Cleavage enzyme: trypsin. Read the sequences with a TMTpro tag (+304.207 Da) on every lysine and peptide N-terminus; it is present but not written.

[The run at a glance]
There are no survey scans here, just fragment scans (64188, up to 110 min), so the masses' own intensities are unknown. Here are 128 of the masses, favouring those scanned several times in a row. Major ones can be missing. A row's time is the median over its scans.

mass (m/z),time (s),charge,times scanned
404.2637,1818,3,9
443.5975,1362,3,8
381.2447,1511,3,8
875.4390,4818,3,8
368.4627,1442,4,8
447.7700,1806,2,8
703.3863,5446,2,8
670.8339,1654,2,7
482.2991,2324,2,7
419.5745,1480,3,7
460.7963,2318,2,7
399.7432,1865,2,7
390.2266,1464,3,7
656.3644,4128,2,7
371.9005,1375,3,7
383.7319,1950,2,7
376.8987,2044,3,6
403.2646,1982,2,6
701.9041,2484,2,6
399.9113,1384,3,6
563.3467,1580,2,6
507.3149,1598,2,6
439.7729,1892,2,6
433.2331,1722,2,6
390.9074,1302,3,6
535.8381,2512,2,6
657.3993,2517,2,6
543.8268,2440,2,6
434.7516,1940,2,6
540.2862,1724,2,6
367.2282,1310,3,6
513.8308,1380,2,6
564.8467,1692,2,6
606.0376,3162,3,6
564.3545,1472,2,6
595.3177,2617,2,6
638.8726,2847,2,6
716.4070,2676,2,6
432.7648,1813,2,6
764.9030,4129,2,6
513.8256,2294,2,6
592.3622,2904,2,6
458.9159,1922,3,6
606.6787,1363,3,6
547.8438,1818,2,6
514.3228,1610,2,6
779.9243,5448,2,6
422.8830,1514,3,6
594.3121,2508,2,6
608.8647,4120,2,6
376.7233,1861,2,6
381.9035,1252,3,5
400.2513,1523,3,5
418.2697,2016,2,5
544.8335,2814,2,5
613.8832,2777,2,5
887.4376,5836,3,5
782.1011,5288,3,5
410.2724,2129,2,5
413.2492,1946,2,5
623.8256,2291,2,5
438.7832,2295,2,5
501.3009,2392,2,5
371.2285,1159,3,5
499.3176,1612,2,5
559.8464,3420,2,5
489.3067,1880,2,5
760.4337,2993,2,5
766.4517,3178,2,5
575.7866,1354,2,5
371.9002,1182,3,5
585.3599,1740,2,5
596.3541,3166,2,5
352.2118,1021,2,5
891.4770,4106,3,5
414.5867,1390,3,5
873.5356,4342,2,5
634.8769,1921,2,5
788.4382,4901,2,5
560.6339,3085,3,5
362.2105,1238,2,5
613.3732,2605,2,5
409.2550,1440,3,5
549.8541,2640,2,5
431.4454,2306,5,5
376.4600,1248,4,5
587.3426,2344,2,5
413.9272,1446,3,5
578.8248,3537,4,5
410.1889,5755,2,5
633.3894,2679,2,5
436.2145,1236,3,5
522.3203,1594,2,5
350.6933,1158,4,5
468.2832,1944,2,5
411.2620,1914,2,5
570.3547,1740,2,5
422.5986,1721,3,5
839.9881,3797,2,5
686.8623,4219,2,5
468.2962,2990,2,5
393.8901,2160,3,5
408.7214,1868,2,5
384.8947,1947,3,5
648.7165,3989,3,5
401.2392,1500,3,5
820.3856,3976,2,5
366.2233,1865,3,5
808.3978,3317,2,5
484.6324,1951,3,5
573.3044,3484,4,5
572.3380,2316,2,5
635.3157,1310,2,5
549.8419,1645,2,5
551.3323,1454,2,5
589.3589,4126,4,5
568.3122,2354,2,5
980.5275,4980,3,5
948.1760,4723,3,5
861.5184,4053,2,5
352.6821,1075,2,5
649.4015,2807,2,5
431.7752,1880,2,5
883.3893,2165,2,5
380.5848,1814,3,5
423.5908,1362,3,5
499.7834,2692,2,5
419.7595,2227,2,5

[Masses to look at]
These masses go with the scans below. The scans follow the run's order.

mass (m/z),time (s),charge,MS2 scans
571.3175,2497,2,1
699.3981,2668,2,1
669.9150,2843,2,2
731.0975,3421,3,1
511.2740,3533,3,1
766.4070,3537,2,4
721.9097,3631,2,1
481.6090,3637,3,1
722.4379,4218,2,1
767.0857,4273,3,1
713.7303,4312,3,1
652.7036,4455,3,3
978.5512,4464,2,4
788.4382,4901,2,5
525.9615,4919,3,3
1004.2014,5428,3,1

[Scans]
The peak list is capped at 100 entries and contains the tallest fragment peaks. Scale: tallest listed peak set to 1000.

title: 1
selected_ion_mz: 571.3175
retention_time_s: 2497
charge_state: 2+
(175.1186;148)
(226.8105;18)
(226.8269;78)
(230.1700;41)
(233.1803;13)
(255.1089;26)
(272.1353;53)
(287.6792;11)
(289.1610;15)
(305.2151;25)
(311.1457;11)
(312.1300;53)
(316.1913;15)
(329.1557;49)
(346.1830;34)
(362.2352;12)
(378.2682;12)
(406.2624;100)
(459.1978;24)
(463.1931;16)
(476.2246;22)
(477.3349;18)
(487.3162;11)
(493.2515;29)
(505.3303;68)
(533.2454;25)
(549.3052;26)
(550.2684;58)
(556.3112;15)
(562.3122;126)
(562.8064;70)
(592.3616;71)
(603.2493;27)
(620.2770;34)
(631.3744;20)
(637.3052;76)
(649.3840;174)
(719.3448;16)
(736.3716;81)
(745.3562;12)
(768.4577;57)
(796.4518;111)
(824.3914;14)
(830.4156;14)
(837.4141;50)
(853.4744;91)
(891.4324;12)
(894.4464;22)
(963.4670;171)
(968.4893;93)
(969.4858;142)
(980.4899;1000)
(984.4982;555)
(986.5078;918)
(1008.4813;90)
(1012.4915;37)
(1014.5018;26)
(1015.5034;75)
Ions assigned: 175.1186 y1, 289.1610 y2, 346.1830 y3, 493.2515 y4, 550.2684 y5, 637.3052 y6, 736.3716 y7, 406.2624 b1, 505.3303 b2, 592.3616 b3, 649.3840 b4, 796.4518 b5, 853.4744 b6, 272.1353 y2-NH3, 329.1557 y3-NH3, 476.2246 y4-NH3, 533.2454 y5-NH3, 620.2770 y6-NH3, 719.3448 y7-NH3, 487.3162 b2-H2O, 631.3744 b4-H2O, 378.2682 a1, 477.3349 a2, 768.4577 a5, 562.3122 precursor-H2O++, 562.8064 precursor-NH3++, 305.2151 cleaved tag
Putative peptide: TVSGFGNR (99%)

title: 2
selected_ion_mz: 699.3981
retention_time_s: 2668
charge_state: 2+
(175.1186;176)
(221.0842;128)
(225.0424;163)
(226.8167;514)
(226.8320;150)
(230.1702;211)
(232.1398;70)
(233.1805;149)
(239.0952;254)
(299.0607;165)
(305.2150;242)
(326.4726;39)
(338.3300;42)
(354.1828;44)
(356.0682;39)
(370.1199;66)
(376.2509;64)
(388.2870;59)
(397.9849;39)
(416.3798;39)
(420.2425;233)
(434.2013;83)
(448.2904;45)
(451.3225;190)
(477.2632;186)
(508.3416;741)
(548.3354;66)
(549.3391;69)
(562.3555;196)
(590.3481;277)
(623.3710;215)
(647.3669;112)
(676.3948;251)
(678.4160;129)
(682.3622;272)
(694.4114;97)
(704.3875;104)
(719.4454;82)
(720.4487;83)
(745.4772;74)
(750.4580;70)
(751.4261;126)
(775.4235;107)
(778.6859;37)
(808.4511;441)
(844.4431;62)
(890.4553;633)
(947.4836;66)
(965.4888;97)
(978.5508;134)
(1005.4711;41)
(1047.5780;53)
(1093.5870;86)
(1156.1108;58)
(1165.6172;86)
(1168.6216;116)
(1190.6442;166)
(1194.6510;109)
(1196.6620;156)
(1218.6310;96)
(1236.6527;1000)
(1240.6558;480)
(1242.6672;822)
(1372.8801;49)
Ions assigned: 451.3225 y1, 508.3416 y2, 623.3710 y3, 694.4114 y4, 751.4261 y5, 808.4511 y6, 978.5508 y8, 420.2425 b1, 477.2632 b2, 590.3481 b3, 647.3669 b4, 704.3875 b5, 775.4235 b6, 890.4553 b7, 947.4836 b8, 676.3948 y4-H2O, 562.3555 a3, 305.2150 cleaved tag
Putative peptide: S[+27.9949]GIGGADGK (90%)

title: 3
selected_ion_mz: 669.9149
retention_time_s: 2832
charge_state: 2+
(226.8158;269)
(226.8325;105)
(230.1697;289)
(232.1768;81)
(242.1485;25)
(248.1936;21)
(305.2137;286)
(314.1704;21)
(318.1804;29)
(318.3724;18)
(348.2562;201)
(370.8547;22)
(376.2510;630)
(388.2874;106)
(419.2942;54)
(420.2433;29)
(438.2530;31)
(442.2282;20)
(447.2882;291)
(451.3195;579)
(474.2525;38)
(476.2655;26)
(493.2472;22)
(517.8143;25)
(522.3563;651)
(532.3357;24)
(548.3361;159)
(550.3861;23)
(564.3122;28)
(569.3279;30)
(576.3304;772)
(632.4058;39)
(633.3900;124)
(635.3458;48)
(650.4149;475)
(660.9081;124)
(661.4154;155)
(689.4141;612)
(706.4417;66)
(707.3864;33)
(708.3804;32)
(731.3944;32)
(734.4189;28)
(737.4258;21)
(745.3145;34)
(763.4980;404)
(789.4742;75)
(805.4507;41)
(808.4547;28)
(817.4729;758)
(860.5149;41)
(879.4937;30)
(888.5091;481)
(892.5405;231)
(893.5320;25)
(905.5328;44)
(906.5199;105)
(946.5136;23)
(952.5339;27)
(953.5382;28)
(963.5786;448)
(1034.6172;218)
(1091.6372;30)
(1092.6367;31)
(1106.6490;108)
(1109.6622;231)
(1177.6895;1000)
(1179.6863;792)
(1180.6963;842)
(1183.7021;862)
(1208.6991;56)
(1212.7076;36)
Ions assigned: 451.3195 y1, 522.3563 y2, 650.4149 y3, 763.4980 y4, 892.5405 y5, 963.5786 y6, 376.2510 b1, 447.2882 b2, 576.3304 b3, 689.4141 b4, 817.4729 b5, 888.5091 b6, 632.4058 y3-H2O, 633.3900 y3-NH3, 348.2562 a1, 419.2942 a2, 548.3361 a3, 661.4154 a4, 789.4742 a5, 860.5149 a6, 660.9081 precursor-H2O++, 242.1485 internal LQ, 314.1704 internal AEL, 442.2282 internal AELQ, 305.2137 cleaved tag
Putative peptide: AAELQAK (90%)

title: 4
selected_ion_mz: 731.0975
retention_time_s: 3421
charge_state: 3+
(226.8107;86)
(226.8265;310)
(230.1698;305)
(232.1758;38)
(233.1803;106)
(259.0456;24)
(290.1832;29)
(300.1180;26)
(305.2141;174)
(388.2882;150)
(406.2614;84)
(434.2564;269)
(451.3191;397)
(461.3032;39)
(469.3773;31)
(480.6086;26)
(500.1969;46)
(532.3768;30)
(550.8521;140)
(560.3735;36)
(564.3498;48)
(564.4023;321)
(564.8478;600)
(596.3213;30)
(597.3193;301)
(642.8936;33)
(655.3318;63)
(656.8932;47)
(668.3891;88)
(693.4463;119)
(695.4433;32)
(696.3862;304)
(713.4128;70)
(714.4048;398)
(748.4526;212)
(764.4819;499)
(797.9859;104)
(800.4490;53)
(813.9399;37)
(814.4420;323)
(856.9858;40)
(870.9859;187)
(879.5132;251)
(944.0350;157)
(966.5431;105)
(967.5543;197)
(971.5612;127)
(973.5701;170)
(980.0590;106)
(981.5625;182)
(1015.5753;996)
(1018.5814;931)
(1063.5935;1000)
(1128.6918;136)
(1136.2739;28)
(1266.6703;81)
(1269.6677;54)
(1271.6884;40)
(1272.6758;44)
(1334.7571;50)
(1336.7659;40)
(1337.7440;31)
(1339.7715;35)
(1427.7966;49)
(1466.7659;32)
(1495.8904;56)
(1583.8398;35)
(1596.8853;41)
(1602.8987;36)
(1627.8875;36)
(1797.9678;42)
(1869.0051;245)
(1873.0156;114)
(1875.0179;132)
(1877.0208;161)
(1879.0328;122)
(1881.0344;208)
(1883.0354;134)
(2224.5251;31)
Ions assigned: 451.3191 y1, 564.4023 y2, 693.4463 y3, 764.4819 y4, 879.5132 y5, 966.5431 y6, 1063.5935 y7, 1495.8904 y8, 748.4526 y8++, 797.9859 y9++, 434.2564 b1, 597.3193 b2, 696.3862 b3, 1128.6918 b4, 564.8478 b4++, 656.8932 b6++, 1427.7966 b7, 714.4048 b7++, 1627.8875 b9, 814.4420 b9++, 870.9859 b10++, 406.2614 a1, 668.3891 a3, 300.1180 internal PSD, 500.1969 internal PSDAE, 532.3768 internal VK, 695.4433 internal YVK, 305.2141 cleaved tag
Putative peptide: EYVKPSDAELK (99%)

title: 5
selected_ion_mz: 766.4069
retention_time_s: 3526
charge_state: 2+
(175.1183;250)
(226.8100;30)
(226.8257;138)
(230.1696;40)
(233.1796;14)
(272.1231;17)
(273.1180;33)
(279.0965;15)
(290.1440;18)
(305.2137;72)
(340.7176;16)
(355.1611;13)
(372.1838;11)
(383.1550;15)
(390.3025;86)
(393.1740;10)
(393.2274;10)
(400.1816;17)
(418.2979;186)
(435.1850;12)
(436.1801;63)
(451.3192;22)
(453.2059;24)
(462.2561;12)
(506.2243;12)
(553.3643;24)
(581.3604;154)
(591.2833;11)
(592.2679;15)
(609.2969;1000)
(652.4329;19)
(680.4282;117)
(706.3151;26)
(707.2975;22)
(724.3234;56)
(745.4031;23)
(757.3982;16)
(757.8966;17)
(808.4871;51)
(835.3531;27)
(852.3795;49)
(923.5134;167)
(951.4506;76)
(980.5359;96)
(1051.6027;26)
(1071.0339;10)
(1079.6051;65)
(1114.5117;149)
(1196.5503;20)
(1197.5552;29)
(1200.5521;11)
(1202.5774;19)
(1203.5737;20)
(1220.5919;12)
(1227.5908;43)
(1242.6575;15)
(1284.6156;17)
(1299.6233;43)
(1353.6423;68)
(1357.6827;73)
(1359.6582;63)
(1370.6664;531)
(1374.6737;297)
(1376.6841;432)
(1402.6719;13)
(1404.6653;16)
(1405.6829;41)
Ions assigned: 175.1183 y1, 290.1440 y2, 453.2059 y3, 609.2969 y5, 724.3234 y6, 852.3795 y7, 951.4506 y8, 1114.5117 y9, 418.2979 b1, 581.3604 b2, 680.4282 b3, 808.4871 b4, 923.5134 b5, 980.5359 b6, 1079.6051 b7, 1242.6575 b8, 1357.6827 b9, 273.1180 y2-NH3, 436.1801 y3-NH3, 591.2833 y5-H2O, 592.2679 y5-NH3, 706.3151 y6-H2O, 707.2975 y6-NH3, 835.3531 y7-NH3, 390.3025 a1, 553.3643 a2, 652.4329 a3, 1051.6027 a7, 757.3982 precursor-H2O++, 757.8966 precursor-NH3++, 272.1231 internal DGV, 279.0965 internal YD, 400.1816 internal VQDG, 435.1850 internal DGVY, 506.2243 internal YVQD, 305.2137 cleaved tag
Putative peptide: LYVQDGVYDR (99%)

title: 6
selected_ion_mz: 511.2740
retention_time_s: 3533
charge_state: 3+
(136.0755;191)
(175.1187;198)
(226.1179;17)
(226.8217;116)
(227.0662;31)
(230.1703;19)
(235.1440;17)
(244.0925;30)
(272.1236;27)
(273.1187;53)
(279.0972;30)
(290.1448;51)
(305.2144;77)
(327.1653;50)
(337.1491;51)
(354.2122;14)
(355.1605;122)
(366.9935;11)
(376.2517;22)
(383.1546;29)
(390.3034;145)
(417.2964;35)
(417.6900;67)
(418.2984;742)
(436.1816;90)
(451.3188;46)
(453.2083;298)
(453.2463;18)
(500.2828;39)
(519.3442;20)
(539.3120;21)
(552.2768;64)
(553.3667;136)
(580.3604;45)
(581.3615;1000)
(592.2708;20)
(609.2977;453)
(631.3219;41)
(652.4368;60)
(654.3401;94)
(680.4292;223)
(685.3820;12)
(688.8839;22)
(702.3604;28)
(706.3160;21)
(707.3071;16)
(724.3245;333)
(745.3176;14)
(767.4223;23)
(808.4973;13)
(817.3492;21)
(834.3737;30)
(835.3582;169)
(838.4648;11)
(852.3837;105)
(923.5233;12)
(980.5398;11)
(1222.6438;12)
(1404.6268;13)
Same neutral mass as scan 5, at another charge and at about the same time. The peaks in common include scan 5's b3, b6, y1, y2, y3, y5, y6 and y7.
Ions assigned: 175.1187 y1, 290.1448 y2, 453.2083 y3, 552.2768 y4, 609.2977 y5, 724.3245 y6, 852.3837 y7, 418.2984 b1, 581.3615 b2, 680.4292 b3, 980.5398 b6, 273.1187 y2-NH3, 436.1816 y3-NH3, 592.2708 y5-NH3, 706.3160 y6-H2O, 834.3737 y7-H2O, 835.3582 y7-NH3, 417.6900 y7-H2O++, 390.3034 a1, 553.3667 a2, 652.4368 a3, 244.0925 internal QD, 272.1236 internal DGV, 279.0972 internal YD, 136.0755 imm. Y, 305.2144 cleaved tag
Putative peptide: LYVQDGVYDR (99%)

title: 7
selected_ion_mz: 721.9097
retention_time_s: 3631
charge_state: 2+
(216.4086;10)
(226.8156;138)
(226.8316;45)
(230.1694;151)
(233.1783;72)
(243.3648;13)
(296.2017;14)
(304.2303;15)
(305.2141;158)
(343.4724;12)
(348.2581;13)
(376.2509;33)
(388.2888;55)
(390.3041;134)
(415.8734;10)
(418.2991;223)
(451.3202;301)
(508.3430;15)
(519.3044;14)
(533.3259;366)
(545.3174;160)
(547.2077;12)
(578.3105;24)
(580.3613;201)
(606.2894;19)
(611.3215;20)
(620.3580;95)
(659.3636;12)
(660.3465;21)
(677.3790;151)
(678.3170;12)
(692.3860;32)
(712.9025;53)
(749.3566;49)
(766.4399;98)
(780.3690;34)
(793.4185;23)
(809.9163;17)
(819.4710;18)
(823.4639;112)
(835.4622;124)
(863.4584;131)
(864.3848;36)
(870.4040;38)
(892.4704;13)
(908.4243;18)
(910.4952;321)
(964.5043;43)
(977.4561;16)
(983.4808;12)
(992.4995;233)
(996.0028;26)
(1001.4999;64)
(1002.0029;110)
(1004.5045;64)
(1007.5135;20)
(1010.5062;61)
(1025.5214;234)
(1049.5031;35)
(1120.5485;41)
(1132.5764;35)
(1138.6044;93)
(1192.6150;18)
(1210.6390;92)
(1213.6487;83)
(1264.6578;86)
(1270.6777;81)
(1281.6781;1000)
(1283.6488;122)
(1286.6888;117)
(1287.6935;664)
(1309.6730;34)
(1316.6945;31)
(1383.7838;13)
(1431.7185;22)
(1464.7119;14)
Ions assigned: 451.3202 y1, 580.3613 y2, 766.4399 y3, 823.4639 y4, 910.4952 y5, 1025.5214 y6, 418.2991 b1, 533.3259 b2, 620.3580 b3, 677.3790 b4, 863.4584 b5, 992.4995 b6, 1007.5135 y6-H2O, 659.3636 b4-H2O, 390.3041 a1, 835.4622 a5, 964.5043 a6, 712.9025 precursor-H2O++, 305.2141 cleaved tag
Putative peptide: IDSGWEK (99%)

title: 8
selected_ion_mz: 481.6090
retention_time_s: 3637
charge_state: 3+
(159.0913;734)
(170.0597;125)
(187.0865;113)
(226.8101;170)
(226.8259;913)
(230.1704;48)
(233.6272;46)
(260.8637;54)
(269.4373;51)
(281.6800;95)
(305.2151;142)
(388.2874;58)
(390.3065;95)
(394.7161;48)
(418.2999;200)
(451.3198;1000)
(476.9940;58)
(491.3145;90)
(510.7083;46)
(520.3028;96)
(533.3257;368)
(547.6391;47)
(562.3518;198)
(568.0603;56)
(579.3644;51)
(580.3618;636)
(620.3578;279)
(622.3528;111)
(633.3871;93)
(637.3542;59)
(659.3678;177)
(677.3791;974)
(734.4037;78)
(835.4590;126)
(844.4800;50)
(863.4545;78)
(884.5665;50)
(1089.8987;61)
The same neutral mass as scan 7, at another charge and at about the same time. The peaks in common include scan 7's b1, b2, b3, b4, b5, y1 and y2.
Ions assigned: 451.3198 y1, 580.3618 y2, 418.2999 b1, 533.3257 b2, 620.3578 b3, 677.3791 b4, 863.4545 b5, 562.3518 y2-H2O, 281.6800 y2-H2O++, 659.3678 b4-H2O, 390.3065 a1, 835.4590 a5, 159.0913 imm. W, 305.2151 cleaved tag
Putative peptide: IDSGWEK (99%)

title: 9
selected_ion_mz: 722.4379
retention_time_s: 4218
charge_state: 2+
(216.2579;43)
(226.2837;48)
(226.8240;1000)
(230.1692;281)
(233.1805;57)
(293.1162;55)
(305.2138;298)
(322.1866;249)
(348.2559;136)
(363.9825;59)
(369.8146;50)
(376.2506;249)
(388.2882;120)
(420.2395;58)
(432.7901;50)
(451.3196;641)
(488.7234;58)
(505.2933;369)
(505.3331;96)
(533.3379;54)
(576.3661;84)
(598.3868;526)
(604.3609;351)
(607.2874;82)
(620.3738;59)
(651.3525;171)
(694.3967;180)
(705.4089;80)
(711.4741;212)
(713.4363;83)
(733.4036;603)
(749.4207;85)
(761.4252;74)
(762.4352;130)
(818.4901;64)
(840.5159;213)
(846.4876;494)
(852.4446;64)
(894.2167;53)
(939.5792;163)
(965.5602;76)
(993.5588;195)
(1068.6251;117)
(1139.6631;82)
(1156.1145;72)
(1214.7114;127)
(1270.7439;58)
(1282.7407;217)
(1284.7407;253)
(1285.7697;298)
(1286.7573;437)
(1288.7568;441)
Ions assigned: 451.3196 y1, 598.3868 y2, 711.4741 y3, 840.5159 y4, 939.5792 y5, 1068.6251 y6, 376.2506 b1, 505.2933 b2, 604.3609 b3, 733.4036 b4, 846.4876 b5, 993.5588 b6, 348.2559 a1, 576.3661 a3, 705.4089 a4, 818.4901 a5, 965.5602 a6, 713.4363 precursor-H2O++, 305.2138 cleaved tag
Putative peptide: AEVEIFK (99%)

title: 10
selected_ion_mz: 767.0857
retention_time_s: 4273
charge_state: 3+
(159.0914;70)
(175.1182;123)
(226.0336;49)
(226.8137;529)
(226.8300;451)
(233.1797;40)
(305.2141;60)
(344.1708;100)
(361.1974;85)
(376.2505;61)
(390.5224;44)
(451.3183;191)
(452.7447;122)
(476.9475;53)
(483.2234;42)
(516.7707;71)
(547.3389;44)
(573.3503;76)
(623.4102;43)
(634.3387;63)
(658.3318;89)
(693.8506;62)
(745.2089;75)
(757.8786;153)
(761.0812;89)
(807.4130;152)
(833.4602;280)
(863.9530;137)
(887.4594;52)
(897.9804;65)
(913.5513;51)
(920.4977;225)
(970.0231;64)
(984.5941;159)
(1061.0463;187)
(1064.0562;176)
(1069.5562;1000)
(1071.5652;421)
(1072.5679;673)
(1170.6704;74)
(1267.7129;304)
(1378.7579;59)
Ions assigned: 175.1182 y1, 361.1974 y2, 573.3503 y4, 913.5513 y7, 984.5941 y8, 1170.6704 y10, 1267.7129 y11, 833.4602 y14++, 897.9804 y15++, 376.2505 b1, 634.3387 b3, 452.7447 b5++, 516.7707 b6++, 658.3318 b9++, 693.8506 b10++, 757.8786 b11++, 807.4130 b12++, 863.9530 b13++, 920.4977 b14++, 970.0231 b15++, 344.1708 y2-NH3, 1378.7579 y12-NH3, 887.4594 b5-NH3, 761.0812 precursor-H2O+++, 159.0914 imm. W, 305.2141 cleaved tag
Putative peptide: AEENRQPGEAQVLLVWR (99%)

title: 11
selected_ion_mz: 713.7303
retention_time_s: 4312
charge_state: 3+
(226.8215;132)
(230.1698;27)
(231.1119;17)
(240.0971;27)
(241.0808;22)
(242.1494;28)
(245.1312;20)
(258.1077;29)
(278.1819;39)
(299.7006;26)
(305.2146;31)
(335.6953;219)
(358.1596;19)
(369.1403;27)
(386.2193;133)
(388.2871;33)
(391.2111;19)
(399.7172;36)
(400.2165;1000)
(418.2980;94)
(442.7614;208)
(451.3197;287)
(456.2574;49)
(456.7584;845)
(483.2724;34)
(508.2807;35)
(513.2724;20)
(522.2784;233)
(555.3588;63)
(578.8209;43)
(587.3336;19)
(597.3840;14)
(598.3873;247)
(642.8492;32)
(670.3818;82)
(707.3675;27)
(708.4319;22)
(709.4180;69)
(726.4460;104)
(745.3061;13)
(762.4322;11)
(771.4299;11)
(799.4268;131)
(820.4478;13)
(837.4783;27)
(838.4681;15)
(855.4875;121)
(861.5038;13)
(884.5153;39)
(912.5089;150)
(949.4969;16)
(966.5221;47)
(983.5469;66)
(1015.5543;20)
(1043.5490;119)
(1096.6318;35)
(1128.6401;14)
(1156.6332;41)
Ions assigned: 451.3197 y1, 598.3873 y2, 299.7006 y2++, 726.4460 y3, 855.4875 y4, 983.5469 y5, 1096.6318 y6, 418.2980 b1, 555.3588 b2, 278.1819 b2++, 670.3818 b3, 335.6953 b3++, 799.4268 b4, 400.2165 b4++, 912.5089 b5, 456.7584 b5++, 1043.5490 b6, 522.2784 b6++, 1156.6332 b7, 578.8209 b7++, 642.8492 b8++, 707.3675 b9++, 708.4319 y3-H2O, 709.4180 y3-NH3, 837.4783 y4-H2O, 838.4681 y4-NH3, 966.5221 y5-NH3, 483.2724 y5-H2O++, 391.2111 b4-H2O++, 513.2724 b6-H2O++, 771.4299 a4, 884.5153 a5, 1015.5543 a6, 1128.6401 a7, 240.0971 internal QE-H2O, 242.1494 internal LQ, 245.1312 internal LM, 258.1077 internal QE, 358.1596 internal DEL, 305.2146 cleaved tag
Putative peptide: LHDELMLQEQFK (99%)

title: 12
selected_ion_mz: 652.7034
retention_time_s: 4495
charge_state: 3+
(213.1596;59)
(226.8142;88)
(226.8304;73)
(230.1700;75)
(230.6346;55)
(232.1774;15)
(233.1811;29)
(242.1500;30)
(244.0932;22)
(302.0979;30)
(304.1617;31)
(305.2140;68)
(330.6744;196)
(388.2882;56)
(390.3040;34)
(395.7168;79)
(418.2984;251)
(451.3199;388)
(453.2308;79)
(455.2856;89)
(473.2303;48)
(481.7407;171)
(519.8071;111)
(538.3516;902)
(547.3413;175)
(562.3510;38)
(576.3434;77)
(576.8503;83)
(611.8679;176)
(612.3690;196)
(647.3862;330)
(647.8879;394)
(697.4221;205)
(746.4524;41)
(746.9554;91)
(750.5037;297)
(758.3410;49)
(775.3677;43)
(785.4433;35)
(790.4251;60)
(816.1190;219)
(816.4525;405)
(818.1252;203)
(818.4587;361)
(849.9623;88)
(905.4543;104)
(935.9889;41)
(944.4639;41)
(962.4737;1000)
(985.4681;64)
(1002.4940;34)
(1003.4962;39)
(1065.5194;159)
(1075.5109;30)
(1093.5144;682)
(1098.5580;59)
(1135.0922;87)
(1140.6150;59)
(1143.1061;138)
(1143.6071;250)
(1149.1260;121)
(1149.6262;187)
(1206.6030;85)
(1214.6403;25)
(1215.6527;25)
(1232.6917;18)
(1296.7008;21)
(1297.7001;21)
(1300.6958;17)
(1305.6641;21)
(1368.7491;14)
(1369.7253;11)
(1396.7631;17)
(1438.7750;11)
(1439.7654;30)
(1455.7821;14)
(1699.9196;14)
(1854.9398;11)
Ions assigned: 451.3199 y1, 538.3516 y2, 750.5037 y4, 418.2984 b1, 547.3413 b2, 790.4251 b4, 905.4543 b5, 962.4737 b6, 1093.5144 b7, 1206.6030 b8, 1305.6641 b9, 944.4639 b6-H2O, 1075.5109 b7-H2O, 390.3040 a1, 1065.5194 a7, 213.1596 internal IV, 244.0932 internal EN, 302.0979 internal EN[+0.9840]G, 305.2140 cleaved tag
Putative peptide: IENEN[+0.9840]GMIVLSK (99%)

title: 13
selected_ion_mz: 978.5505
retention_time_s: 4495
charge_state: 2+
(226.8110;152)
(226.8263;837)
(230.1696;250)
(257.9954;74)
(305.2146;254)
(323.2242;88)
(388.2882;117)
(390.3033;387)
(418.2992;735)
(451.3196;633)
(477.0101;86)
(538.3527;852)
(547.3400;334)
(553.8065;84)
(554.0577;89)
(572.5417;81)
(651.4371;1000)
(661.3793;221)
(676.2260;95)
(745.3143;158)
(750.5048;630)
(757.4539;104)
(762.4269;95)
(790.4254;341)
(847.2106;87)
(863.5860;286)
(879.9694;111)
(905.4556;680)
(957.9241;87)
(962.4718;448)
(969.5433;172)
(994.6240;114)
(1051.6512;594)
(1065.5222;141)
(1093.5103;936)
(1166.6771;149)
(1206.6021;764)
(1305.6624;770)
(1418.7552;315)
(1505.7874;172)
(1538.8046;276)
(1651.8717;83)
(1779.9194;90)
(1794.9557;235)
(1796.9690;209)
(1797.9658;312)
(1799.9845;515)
Same neutral mass as scan 12, in a different charge state and at about the same time. The peaks in common include that scan's b5, b6, b7, b8, b9, y1, y2 and y4.
Ions assigned: 451.3196 y1, 538.3527 y2, 651.4371 y3, 750.5048 y4, 863.5860 y5, 994.6240 y6, 1051.6512 y7, 1166.6771 y8, 1538.8046 y11, 418.2992 b1, 547.3400 b2, 661.3793 b3, 790.4254 b4, 905.4556 b5, 962.4718 b6, 1093.5103 b7, 1206.6021 b8, 1305.6624 b9, 1418.7552 b10, 1505.7874 b11, 390.3033 a1, 762.4269 a4, 1065.5222 a7, 969.5433 precursor-H2O++, 305.2146 cleaved tag
Putative peptide: IENEN[+0.9840]GMIVLSK (99%)

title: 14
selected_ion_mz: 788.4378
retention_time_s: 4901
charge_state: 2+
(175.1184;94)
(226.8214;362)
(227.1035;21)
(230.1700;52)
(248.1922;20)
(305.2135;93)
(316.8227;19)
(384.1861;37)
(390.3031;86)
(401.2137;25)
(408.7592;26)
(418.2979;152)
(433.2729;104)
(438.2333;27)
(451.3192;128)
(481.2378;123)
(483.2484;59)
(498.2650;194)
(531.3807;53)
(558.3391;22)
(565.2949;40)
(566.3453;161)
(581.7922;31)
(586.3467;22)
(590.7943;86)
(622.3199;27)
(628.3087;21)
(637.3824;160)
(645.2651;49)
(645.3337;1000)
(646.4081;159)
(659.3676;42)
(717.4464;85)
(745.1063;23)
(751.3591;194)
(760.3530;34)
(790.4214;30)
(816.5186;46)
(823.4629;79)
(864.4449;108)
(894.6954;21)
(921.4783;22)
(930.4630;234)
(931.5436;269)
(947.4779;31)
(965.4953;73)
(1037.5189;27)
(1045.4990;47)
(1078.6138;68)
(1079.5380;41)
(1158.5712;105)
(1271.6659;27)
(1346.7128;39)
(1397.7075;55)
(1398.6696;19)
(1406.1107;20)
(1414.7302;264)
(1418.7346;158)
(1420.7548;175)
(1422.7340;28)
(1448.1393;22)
Ions assigned: 175.1184 y1, 401.2137 y3, 498.2650 y4, 645.3337 y5, 760.3530 y6, 930.4630 y8, 1045.4990 y9, 1158.5712 y10, 418.2979 b1, 531.3807 b2, 646.4081 b3, 717.4464 b4, 816.5186 b5, 931.5436 b6, 1078.6138 b7, 384.1861 y3-NH3, 481.2378 y4-NH3, 628.3087 y5-NH3, 390.3031 a1, 227.1035 internal PE, 305.2135 cleaved tag
Putative peptide: ILDAVDFPPER (99%)

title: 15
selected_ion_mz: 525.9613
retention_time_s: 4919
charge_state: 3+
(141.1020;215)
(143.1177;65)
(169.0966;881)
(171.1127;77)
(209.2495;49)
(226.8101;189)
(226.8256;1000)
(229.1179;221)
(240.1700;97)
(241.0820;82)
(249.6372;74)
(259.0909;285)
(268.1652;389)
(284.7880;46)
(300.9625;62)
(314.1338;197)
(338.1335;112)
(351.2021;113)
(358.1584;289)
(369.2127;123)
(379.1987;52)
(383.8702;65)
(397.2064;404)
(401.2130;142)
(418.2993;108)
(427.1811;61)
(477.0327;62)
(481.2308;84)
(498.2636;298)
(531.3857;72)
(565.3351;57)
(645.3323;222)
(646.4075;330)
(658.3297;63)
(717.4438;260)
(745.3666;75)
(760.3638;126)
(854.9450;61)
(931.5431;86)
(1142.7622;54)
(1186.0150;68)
Same neutral mass as scan 14, in a different charge state and at about the same time. Shared peaks include scan 14's b2, b3, b4, b6, y3, y4, y5 and y6.
Ions assigned: 401.2130 y3, 498.2636 y4, 249.6372 y4++, 645.3323 y5, 760.3638 y6, 418.2993 b1, 531.3857 b2, 646.4075 b3, 717.4438 b4, 931.5431 b6
Putative peptide: ILDAVDFPPER (99%)

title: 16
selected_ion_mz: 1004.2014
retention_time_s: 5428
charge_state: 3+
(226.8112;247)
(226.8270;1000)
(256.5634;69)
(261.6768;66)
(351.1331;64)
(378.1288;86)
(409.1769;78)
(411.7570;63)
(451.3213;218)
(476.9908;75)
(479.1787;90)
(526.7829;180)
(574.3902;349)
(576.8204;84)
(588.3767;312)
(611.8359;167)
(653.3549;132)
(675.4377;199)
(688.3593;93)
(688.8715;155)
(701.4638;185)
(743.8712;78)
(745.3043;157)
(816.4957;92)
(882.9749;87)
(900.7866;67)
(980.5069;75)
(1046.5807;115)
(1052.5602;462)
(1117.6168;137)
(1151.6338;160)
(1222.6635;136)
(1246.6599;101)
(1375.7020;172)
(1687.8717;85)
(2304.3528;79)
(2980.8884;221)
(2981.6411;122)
Ions assigned: 451.3213 y1, 588.3767 y2, 701.4638 y3, 816.4957 y4, 1046.5807 y6, 1117.6168 y7, 1246.6599 y8, 1375.7020 y9, 688.3593 y9++, 1687.8717 y12, 574.3902 b3, 675.4377 b4, 1052.5602 b7, 1151.6338 b8, 1222.6635 b9, 743.8712 y10-NH3++, 378.1288 internal FDD, 479.1787 internal TFDD
Putative peptide: GIVTFDDVATAIQEEATEDIHK (99%)

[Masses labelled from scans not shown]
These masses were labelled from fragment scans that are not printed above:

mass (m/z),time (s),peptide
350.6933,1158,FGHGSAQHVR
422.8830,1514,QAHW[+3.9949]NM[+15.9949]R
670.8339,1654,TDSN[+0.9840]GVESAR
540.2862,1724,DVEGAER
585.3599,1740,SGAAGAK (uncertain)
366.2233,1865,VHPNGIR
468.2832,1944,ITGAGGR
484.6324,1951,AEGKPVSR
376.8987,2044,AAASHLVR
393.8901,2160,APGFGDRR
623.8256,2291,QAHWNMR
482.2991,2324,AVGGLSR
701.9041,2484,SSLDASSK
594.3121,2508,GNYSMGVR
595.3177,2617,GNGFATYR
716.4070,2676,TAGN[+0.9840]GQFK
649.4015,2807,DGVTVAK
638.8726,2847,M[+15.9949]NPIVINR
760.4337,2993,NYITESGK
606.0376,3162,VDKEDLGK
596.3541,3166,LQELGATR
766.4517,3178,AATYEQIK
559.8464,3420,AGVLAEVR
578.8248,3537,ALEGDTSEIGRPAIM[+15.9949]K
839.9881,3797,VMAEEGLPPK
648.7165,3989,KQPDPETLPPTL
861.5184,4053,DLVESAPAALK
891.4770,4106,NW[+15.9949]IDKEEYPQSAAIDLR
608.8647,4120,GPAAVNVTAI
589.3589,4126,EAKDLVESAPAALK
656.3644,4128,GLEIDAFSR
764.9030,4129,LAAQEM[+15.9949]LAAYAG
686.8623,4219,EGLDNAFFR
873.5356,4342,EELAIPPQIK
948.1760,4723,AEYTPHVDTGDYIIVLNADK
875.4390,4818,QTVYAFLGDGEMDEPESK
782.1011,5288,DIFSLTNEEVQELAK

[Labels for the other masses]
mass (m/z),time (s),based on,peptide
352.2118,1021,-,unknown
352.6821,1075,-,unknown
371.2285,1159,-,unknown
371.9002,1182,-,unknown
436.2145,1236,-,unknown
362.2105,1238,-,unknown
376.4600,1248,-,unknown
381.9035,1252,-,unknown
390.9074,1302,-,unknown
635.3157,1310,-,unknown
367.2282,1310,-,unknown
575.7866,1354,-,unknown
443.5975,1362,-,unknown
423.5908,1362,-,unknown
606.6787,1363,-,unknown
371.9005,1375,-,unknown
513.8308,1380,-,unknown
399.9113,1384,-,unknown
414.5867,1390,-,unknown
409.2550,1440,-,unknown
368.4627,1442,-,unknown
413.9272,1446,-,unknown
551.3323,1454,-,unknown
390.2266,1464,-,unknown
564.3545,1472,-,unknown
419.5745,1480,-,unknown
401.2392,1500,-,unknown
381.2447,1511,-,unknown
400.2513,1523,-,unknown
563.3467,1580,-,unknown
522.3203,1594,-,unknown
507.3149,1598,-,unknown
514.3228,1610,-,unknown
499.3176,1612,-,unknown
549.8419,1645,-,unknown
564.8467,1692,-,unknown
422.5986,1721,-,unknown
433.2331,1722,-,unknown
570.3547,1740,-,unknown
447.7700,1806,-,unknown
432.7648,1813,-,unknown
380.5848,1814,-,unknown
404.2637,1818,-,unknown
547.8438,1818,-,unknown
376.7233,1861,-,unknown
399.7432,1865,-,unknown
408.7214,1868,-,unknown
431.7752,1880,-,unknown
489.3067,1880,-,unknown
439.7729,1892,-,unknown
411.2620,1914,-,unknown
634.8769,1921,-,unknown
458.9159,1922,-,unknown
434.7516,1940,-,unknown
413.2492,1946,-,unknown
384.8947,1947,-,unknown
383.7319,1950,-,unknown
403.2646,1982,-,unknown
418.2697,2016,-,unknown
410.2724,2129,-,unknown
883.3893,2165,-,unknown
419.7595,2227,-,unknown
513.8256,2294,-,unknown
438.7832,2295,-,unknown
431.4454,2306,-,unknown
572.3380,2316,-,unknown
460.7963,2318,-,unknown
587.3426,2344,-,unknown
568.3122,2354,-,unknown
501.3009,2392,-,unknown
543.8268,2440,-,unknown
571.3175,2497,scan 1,TVSGFGNR
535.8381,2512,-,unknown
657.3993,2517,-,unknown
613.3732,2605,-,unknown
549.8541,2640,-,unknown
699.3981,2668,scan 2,S[+27.9949]GIGGADGK
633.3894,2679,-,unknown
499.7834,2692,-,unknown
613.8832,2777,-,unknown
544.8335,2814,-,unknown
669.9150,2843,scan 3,AAELQAK
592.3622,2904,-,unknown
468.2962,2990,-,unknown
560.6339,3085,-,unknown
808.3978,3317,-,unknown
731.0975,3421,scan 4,EYVKPSDAELK
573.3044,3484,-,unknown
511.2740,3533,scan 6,LYVQDGVYDR
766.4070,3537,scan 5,LYVQDGVYDR
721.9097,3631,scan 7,IDSGWEK
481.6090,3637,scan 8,IDSGWEK
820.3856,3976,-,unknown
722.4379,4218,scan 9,AEVEIFK
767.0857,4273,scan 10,AEENRQPGEAQVLLVWR
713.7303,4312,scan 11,LHDELMLQEQFK
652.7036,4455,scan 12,IENEN[+0.9840]GMIVLSK
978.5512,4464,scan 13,IENEN[+0.9840]GMIVLSK
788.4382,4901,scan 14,ILDAVDFPPER
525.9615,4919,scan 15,ILDAVDFPPER
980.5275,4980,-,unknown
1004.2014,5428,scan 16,GIVTFDDVATAIQEEATEDIHK
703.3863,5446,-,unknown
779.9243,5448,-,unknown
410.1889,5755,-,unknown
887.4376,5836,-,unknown